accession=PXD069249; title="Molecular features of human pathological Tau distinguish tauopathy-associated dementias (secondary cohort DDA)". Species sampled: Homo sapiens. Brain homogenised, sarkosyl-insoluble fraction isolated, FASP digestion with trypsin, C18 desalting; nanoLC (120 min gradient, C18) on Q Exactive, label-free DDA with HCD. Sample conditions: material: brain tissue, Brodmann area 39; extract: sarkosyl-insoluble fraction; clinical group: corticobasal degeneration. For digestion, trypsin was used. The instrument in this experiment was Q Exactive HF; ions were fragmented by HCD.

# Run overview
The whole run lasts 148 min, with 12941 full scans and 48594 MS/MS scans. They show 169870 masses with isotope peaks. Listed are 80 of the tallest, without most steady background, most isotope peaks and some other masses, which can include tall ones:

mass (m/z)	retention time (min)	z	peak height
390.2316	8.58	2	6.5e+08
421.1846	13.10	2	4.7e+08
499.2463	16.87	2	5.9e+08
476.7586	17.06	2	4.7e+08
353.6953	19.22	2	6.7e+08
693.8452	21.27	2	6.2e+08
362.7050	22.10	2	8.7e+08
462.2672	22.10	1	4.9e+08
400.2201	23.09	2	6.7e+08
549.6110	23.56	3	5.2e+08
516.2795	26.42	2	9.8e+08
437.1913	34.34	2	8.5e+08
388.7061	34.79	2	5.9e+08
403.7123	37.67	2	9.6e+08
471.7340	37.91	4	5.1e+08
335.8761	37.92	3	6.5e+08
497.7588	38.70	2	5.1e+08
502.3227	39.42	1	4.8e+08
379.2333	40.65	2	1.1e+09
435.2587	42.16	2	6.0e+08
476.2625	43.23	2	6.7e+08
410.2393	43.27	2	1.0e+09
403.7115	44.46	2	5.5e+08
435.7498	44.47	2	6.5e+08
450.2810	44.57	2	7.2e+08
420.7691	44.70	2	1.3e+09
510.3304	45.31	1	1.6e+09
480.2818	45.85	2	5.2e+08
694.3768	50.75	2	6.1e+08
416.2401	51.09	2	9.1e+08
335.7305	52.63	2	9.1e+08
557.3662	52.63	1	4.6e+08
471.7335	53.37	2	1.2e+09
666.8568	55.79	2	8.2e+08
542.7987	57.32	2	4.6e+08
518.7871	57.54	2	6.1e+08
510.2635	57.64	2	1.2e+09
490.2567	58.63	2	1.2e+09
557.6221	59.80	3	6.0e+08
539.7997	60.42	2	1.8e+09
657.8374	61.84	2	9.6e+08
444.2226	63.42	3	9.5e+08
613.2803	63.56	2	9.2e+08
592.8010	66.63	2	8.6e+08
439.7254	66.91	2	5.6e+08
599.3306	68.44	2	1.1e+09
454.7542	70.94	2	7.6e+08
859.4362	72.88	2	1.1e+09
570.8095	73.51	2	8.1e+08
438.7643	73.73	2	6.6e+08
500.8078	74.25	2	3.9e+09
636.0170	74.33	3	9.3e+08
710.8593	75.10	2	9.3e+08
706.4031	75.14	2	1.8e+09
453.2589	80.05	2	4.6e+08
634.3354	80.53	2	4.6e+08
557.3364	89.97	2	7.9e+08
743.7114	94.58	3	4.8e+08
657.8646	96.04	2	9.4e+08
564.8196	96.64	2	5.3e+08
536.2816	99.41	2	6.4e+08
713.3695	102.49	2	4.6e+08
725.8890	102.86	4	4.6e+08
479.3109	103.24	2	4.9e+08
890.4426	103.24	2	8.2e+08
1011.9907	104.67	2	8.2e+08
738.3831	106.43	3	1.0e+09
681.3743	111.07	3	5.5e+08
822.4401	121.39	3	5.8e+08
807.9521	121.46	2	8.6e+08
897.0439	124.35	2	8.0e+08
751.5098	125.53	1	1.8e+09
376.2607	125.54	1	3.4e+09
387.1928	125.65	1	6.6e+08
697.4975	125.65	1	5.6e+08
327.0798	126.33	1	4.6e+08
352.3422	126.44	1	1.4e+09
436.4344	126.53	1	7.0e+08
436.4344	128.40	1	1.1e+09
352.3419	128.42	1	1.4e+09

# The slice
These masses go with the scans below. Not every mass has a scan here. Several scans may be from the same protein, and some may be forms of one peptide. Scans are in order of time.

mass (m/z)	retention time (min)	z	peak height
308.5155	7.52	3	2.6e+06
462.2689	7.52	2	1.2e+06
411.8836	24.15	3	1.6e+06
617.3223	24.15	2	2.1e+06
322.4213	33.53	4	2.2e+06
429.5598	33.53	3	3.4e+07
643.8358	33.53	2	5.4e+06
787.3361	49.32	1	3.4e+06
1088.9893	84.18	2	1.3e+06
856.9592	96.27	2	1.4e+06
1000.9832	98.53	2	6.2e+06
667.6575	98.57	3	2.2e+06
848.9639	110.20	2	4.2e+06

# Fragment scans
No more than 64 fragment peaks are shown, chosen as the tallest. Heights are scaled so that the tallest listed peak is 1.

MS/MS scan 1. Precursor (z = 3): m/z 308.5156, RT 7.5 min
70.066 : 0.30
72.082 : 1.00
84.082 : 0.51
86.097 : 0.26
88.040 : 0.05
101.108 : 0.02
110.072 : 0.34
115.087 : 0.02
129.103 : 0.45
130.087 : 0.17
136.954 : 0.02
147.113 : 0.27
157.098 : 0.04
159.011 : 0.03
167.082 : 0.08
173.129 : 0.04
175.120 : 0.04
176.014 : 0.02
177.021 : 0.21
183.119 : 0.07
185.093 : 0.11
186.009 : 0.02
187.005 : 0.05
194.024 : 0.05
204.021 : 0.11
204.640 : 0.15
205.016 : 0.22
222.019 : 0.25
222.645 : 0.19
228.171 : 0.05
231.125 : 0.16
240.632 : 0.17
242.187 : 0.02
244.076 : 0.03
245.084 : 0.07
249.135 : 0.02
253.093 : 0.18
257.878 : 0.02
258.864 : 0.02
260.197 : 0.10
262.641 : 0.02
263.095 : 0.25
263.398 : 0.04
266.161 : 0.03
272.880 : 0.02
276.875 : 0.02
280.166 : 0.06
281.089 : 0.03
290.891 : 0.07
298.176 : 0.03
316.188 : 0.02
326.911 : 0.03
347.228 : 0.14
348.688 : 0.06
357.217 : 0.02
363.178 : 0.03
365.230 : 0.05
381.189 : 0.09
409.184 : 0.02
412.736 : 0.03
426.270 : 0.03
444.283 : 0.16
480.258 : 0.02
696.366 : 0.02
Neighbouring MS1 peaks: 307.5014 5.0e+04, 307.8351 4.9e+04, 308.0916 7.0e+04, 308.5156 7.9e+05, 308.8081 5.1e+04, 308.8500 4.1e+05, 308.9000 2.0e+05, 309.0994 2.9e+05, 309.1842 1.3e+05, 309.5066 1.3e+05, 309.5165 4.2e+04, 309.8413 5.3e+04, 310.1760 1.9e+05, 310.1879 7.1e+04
Call: VKHDPSLK
Match confidence: 99%
Annotation: immonium P 70.07, immonium V 72.08, immonium K-NH3 84.08, immonium L/I 86.10, immonium D 88.04, immonium K 101.11, immonium H 110.07, y1-H2O+ 129.10, y1-NH3+ 130.09, y1+ 147.11, internal PS-CO 157.10, internal PS-H2O 167.08, b3++ 183.12, internal PS 185.09, y4++ 222.65, b2+ 228.17, b4++ 240.63, y2-H2O+ 242.19, internal HD 253.09, y2+ 260.20, internal KH 266.16, internal PSL-H2O 280.17, internal PSL 298.18, y3+ 347.23, y6++ 348.69, b3+ 365.23, internal KHD 381.19, y7++ 412.74, y4-H2O+ 426.27, y4+ 444.28, b4+ 480.26, y6+ 696.37

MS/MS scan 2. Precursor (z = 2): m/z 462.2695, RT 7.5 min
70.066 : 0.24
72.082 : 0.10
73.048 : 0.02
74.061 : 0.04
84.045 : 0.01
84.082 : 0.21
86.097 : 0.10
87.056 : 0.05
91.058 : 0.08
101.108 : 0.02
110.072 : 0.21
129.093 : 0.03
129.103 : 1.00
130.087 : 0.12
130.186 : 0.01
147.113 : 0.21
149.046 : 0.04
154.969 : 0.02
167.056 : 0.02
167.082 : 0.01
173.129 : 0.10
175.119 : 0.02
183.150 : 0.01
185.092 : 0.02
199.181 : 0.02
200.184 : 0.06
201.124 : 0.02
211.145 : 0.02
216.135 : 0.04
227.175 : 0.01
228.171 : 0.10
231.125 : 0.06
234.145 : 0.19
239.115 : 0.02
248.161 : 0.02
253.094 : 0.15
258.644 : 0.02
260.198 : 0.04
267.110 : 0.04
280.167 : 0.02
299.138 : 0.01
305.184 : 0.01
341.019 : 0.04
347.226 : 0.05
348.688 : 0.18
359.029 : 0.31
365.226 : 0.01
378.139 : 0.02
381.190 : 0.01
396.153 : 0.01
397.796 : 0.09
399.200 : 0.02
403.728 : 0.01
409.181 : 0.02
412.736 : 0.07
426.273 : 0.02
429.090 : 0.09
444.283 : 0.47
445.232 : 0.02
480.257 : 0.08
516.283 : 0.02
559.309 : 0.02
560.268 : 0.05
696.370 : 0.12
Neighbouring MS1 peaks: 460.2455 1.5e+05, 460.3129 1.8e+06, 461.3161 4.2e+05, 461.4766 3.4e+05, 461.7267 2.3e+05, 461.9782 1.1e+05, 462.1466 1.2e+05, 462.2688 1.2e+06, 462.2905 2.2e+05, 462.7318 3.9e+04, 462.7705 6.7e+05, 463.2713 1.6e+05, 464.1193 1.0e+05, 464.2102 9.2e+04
The same neutral mass as scan 1, in a different charge state and at about the same time. The peaks in common include that scan's b4+, y1+, y2+, y3+, y4+, y6+, y6++ and y7++.
Call: VKHDPSLK
Match confidence: 99%
Annotation: immonium P 70.07, immonium V 72.08, immonium K-NH3 84.08, immonium L/I 86.10, immonium K 101.11, immonium H 110.07, y1-H2O+ 129.10, y1-NH3+ 130.09, y1+ 147.11, internal PS-H2O 167.08, internal SL-CO 173.13, internal PS 185.09, internal SL 201.12, b2-NH3+ 211.15, b2+ 228.17, internal HD 253.09, y2+ 260.20, y3+ 347.23, y6++ 348.69, internal KHD 381.19, y7-H2O++ 403.73, y7++ 412.74, y4-H2O+ 426.27, y4+ 444.28, b4+ 480.26, y5+ 559.31, y6+ 696.37

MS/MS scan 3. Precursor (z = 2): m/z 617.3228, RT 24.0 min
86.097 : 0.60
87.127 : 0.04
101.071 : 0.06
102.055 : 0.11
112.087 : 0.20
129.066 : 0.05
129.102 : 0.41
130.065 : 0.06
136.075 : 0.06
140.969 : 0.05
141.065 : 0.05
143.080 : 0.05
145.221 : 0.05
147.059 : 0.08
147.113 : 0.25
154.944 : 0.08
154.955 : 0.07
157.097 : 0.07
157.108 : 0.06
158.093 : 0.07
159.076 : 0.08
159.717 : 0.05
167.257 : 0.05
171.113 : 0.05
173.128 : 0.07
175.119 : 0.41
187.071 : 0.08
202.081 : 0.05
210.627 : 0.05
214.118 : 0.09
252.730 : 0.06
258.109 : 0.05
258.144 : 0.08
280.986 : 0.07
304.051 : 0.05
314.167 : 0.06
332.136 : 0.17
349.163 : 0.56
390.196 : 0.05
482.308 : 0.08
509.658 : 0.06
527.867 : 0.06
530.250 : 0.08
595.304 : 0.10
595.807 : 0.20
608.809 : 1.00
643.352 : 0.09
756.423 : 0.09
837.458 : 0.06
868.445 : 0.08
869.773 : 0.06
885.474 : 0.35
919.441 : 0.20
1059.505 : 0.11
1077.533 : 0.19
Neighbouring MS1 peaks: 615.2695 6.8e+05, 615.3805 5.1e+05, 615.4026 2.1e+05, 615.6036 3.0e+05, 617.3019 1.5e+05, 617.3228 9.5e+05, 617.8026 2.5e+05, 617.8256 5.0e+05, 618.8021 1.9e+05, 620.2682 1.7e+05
Call: RGTTVQLEC(pam)R
Match confidence: 99%
Annotation: immonium L/I 86.10, immonium Q 101.07, immonium E 102.06, immonium R-NH3 112.09, internal GT-H2O 141.07, y1-H2O+ 157.11, y1-NH3+ 158.09, internal GT 159.08, y1+ 175.12, b5++ 258.14, y2-NH3+ 332.14, y2+ 349.16, precursor-NH3++ 608.81, b6+ 643.35, b7+ 756.42, b8-NH3+ 868.45, b8+ 885.47, b9+ 1059.51, y9+ 1077.53

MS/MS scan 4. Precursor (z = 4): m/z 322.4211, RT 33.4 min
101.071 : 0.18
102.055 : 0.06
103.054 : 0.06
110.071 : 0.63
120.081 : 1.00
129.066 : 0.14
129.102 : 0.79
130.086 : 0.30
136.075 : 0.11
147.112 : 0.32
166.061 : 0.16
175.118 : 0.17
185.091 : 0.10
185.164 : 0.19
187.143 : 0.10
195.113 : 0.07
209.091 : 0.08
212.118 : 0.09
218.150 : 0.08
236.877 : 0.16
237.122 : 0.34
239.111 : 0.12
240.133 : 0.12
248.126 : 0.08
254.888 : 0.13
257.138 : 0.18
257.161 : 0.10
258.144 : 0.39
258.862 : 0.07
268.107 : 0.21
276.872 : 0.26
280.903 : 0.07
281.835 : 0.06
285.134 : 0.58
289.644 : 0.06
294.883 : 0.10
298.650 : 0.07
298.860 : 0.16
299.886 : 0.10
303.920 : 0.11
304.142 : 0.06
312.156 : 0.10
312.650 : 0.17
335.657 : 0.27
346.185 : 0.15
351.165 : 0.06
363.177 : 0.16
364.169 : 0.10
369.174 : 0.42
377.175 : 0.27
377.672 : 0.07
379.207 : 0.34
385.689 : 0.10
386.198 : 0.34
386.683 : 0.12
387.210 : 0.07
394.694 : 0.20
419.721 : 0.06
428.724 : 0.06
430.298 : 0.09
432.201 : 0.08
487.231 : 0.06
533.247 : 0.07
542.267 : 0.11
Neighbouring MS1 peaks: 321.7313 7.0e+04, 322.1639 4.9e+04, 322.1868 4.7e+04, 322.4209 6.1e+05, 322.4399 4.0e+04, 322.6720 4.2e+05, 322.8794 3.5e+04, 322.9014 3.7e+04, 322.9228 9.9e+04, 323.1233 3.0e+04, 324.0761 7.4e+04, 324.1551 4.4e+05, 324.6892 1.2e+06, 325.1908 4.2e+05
Call: FHFTHTIQQK
Match confidence: 99%
Annotation: immonium Q 101.07, immonium H 110.07, immonium F 120.08, y1-H2O+ 129.10, y1-NH3+ 130.09, y1+ 147.11, a2+ 257.14, y2-H2O+ 257.16, y2-NH3+ 258.14, b2+ 285.13, b5++ 335.66, b6-H2O++ 377.18, y3-NH3+ 386.20, y7-NH3++ 419.72, b3+ 432.20, internal FTHT 487.23, b4+ 533.25

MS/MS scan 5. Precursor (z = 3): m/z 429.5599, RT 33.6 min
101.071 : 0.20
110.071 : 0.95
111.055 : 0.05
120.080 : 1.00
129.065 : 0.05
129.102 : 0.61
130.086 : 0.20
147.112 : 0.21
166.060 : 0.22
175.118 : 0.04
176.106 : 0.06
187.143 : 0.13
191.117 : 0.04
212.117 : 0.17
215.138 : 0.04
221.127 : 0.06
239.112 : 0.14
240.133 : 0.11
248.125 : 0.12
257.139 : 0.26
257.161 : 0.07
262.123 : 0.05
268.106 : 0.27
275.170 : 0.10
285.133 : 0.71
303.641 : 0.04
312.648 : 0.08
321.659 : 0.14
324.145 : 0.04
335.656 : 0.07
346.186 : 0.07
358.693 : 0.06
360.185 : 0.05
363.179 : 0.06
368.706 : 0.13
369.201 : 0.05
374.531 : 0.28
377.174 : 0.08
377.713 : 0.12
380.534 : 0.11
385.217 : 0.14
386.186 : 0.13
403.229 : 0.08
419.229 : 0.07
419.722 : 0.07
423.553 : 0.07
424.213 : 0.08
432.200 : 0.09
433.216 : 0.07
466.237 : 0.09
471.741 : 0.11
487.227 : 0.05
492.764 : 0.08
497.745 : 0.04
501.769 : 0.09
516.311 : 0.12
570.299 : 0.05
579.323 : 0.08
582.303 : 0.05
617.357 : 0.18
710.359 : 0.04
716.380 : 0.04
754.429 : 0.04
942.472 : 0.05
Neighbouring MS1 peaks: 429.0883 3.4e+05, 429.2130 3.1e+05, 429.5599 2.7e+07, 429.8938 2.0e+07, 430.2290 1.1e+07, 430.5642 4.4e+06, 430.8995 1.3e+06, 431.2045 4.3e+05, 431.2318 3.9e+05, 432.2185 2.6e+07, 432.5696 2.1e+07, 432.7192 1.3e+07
Same neutral mass as scan 4, in a different charge state and at about the same time. Recurring here: that scan's b2+, b3+, b5++ and y1+.
Call: FHFTHTIQQK
Match confidence: 99%
Annotation: immonium Q 101.07, immonium H 110.07, immonium F 120.08, y1-H2O+ 129.10, y1-NH3+ 130.09, y1+ 147.11, internal TI-CO 187.14, internal TI 215.14, internal TH 239.11, a2+ 257.14, y2-H2O+ 257.16, y2+ 275.17, b2+ 285.13, b5++ 335.66, y6-H2O++ 368.71, y6-NH3++ 369.20, b6-H2O++ 377.17, y6++ 377.71, y9+++ 380.53, y3-H2O+ 385.22, y3+ 403.23, y7-H2O++ 419.23, y7-NH3++ 419.72, precursor-H2O+++ 423.55, b3+ 432.20, internal FTHT 487.23, y8-H2O++ 492.76, b8-H2O++ 497.75, y8++ 501.77, y4+ 516.31, y9++ 570.30, y5+ 617.36
Looks chimeric with: KAFPEHLYQR (3+, m/z 430.23): y1+ 175.12, y3+ 466.24, y4+ 579.32, b6+ 710.36, y5+ 716.38, y7+ 942.47

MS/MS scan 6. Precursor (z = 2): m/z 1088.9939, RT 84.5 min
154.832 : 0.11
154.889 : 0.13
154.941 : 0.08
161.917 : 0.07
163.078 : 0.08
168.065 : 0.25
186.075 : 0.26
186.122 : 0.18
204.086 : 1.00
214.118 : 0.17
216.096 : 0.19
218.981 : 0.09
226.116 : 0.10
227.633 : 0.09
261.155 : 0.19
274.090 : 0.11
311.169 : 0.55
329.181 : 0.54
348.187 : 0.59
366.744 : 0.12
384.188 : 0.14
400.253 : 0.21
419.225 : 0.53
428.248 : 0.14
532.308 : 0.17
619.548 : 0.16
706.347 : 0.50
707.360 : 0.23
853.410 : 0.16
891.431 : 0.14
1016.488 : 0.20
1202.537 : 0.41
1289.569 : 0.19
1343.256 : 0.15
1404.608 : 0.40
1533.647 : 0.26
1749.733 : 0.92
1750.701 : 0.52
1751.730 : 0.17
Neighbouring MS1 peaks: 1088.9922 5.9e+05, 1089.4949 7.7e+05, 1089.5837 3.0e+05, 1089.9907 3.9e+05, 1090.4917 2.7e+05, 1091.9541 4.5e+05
Call: ITNVSEEDSGEYFC(pam)LASNK
Match confidence: 99%
Annotation: internal NV-CO 186.12, internal NV 214.12, internal TN 216.10, y2+ 261.16, b3-H2O+ 311.17, b3+ 329.18, y3+ 348.19, a4+ 400.25, y4+ 419.23, b4+ 428.25, y5+ 532.31, y6+ 706.35, y7+ 853.41, y8+ 1016.49, y10+ 1202.54, y11+ 1289.57, y12+ 1404.61, y13+ 1533.65, y15+ 1749.73

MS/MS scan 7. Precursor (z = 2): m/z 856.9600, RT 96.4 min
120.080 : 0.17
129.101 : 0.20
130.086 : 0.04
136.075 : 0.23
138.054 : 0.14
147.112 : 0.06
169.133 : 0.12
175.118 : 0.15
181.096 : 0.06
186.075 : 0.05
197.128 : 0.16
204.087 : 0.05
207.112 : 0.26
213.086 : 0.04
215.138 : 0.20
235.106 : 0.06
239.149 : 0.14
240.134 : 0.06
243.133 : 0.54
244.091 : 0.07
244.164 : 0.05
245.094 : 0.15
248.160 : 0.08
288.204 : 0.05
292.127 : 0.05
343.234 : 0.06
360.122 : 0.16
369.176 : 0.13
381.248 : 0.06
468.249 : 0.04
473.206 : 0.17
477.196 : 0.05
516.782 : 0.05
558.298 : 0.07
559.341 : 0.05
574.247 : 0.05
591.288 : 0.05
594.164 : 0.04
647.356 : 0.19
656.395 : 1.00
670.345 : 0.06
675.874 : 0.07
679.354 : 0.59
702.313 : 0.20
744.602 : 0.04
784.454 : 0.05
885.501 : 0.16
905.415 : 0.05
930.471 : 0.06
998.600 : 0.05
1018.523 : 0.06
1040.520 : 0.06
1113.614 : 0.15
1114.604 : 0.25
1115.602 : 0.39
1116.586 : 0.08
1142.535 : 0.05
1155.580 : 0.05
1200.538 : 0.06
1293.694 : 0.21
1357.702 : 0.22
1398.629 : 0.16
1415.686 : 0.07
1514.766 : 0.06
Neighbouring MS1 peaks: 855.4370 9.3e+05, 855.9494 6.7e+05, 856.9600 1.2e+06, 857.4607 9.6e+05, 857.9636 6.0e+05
Call: IEIPM(ox)DLTQPPTITK
Match confidence: 90%
Other possibilities: IEIP(ox)MDLTQPPTITK (confidence 5%)
Annotation for the first candidate: y1-H2O+ 129.10, y1-NH3+ 130.09, y1+ 147.11, a2+ 215.14, b2+ 243.13, y2+ 248.16, y3-H2O+ 343.23, internal PM(ox)D 360.12, internal IPM(ox)D 473.21, y5+ 559.34, y12-CH4SO++ 647.36, y6+ 656.40, y12-H2O++ 670.35, y12++ 679.35, internal PM(ox)DLTQ 702.31, y7+ 784.45, y8+ 885.50, y10+ 1113.61, y12-CH4SO+ 1293.69, y12+ 1357.70

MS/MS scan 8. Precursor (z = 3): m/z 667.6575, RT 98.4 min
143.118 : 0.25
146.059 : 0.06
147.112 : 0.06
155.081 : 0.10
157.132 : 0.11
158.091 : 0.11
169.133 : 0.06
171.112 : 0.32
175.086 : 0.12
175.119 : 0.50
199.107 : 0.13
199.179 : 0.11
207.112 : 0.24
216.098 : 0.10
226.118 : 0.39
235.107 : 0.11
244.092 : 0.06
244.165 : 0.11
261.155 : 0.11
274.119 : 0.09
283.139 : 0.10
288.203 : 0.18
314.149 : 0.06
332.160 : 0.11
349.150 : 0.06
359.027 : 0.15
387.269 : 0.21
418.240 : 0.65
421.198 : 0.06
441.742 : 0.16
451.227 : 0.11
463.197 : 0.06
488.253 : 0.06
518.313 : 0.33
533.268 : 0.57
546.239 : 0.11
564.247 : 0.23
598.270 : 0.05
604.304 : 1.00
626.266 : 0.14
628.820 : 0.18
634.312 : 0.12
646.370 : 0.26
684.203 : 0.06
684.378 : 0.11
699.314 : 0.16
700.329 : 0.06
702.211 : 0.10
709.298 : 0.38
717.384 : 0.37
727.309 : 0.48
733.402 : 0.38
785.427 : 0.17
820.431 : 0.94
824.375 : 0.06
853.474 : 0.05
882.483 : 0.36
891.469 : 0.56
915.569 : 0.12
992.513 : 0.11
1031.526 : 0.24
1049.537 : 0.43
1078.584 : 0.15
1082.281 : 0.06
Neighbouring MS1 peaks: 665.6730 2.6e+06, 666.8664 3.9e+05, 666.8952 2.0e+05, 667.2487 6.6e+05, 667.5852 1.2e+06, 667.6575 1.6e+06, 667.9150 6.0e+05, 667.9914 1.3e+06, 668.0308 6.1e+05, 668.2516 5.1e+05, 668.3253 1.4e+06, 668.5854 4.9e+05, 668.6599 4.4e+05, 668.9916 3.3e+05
Call: TPSFMYPQGTASSQMVLR
Match confidence: 99%
Annotation: y1-NH3+ 158.09, a2+ 171.11, y1+ 175.12, b2+ 199.11, internal SF-CO 207.11, internal SQ 216.10, internal PQ 226.12, internal SF 235.11, internal PQG 283.14, y2+ 288.20, internal PSF-H2O 314.15, internal PSF 332.16, y3+ 387.27, internal PSFM 463.20, y9-NH3++ 488.25, y4+ 518.31, b5-H2O+ 546.24, b5+ 564.25, internal PSFMY 626.27, y12-H2O++ 628.82, y5+ 646.37, a6+ 699.31, b6-H2O+ 709.30, b6+ 727.31, y6+ 733.40, y7+ 820.43, y8+ 891.47, y9+ 992.51, y10-H2O+ 1031.53, y10+ 1049.54

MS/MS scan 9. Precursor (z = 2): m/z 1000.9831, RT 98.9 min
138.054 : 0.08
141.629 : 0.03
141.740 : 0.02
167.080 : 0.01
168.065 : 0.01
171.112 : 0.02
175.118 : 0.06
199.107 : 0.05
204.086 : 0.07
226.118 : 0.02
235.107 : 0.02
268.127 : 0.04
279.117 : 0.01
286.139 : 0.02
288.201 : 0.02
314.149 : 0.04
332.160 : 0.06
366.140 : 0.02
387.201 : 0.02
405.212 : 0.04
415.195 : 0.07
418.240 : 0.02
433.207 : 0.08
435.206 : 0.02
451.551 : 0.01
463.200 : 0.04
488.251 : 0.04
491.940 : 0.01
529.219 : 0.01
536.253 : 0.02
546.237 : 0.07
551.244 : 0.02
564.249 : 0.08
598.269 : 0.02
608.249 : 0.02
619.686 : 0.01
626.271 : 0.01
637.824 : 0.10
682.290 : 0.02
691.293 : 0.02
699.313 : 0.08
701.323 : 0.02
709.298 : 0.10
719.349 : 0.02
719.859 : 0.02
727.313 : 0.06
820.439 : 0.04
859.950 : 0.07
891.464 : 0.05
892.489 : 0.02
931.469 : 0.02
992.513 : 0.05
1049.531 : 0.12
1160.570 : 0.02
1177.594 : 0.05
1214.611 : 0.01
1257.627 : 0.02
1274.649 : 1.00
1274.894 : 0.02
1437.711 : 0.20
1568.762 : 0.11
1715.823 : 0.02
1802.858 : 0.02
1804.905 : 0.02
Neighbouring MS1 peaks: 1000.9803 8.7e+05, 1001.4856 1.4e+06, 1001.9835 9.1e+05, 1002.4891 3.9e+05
The same neutral mass as scan 8, at another charge. Shared peaks include scan 8's b5+, b6+, y1+, y2+, y7+, y8+, y9+ and y10+.
Call: TPSFMYPQGTASSQMVLR
Match confidence: 99%
Annotation: a2+ 171.11, y1+ 175.12, b2+ 199.11, internal PQ 226.12, internal SF 235.11, b3-H2O+ 268.13, internal FM 279.12, b3+ 286.14, y2+ 288.20, internal PSF-H2O 314.15, internal PSF 332.16, a4+ 405.21, b4-H2O+ 415.20, b4+ 433.21, internal PSFM 463.20, y9-NH3++ 488.25, a5+ 536.25, b5-H2O+ 546.24, b5+ 564.25, y12++ 637.82, a6+ 699.31, b6-H2O+ 709.30, y13++ 719.35, b6+ 727.31, y7+ 820.44, y8+ 891.46, y9+ 992.51, y10+ 1049.53, y11-NH3+ 1160.57, y11+ 1177.59, y12-NH3+ 1257.63, y12+ 1274.65, y13+ 1437.71, y14+ 1568.76, y15+ 1715.82, y16+ 1802.86

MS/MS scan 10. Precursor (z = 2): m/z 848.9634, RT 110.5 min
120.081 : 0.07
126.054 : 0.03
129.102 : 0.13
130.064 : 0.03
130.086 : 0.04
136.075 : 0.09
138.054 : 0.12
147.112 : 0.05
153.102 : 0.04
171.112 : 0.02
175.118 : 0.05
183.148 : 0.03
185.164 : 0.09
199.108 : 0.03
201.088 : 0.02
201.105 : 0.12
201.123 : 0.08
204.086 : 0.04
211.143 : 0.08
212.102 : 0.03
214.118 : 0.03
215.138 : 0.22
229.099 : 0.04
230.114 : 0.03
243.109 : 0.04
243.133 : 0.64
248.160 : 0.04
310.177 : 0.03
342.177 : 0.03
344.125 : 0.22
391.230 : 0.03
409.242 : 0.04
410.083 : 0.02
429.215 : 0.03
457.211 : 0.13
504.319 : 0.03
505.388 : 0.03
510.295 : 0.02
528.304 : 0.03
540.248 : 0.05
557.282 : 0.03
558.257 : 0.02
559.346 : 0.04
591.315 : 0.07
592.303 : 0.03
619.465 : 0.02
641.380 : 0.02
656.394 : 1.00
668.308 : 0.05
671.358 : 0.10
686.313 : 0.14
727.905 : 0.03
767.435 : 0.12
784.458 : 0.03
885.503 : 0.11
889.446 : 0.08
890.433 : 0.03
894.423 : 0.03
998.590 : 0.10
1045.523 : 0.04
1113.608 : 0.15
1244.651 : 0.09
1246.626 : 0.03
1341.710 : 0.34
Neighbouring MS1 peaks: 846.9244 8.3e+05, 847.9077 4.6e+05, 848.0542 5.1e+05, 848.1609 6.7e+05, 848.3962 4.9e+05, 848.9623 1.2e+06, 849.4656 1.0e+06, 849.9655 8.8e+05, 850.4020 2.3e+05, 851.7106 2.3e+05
Relative to scan 7, this peptide measures about 15.99 Da lighter. Shared peaks include that scan's b2+, y1+, y2+, y5+, y6+, y7+, y8+ and y10+. Shifted by that mass, divided by the ion's charge: scan 7's y12+ to 1341.71, y12++ to 671.36.
Call: IEIPMDLTQPPTITK
Match confidence: 99%
Annotation: y1-H2O+ 129.10, y1-NH3+ 130.09, y1+ 147.11, internal PT-CO 171.11, internal IP-CO 183.15, internal PT 199.11, internal PM-CO 201.11, internal IP 211.14, internal TQ-H2O 212.10, a2+ 215.14, internal PM 229.10, internal TQ 230.11, b2+ 243.13, y2+ 248.16, internal PMD 344.13, internal PPTI 409.24, internal IPMD 457.21, internal PPTIT 510.30, internal PMDLT 558.26, y5+ 559.35, y6+ 656.39, y12++ 671.36, internal PMDLTQ 686.31, y13++ 727.91, y7-NH3+ 767.44, y7+ 784.46, y8+ 885.50, y9+ 998.59, y10+ 1113.61, y11+ 1244.65, y12+ 1341.71

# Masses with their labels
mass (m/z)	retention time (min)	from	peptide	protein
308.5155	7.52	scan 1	VKHDPSLK	NFASC
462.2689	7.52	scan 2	VKHDPSLK	NFASC
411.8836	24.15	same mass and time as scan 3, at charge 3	RGTTVQLEC(pam)R	NFASC
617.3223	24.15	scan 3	RGTTVQLEC(pam)R	NFASC
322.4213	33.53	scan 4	FHFTHTIQQK	NFASC
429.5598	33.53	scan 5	FHFTHTIQQK	NFASC
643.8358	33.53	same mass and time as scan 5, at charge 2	FHFTHTIQQK	NFASC
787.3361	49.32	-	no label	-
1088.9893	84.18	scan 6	ITNVSEEDSGEYFC(pam)LASNK	NFASC
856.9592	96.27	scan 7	IEIPM(ox)DLTQPPTITK (site uncertain)	a variant or close relative of NFASC
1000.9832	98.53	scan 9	TPSFMYPQGTASSQMVLR	NFASC
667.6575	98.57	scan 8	TPSFMYPQGTASSQMVLR	NFASC
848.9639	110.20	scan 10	IEIPMDLTQPPTITK	a variant or close relative of NFASC

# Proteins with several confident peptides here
- Scans 1, 2, 3, 4, 5, 6, 7, 8, 9 and 10: 6 peptides of Neurofascin (NFASC, O94856) or of its close relatives.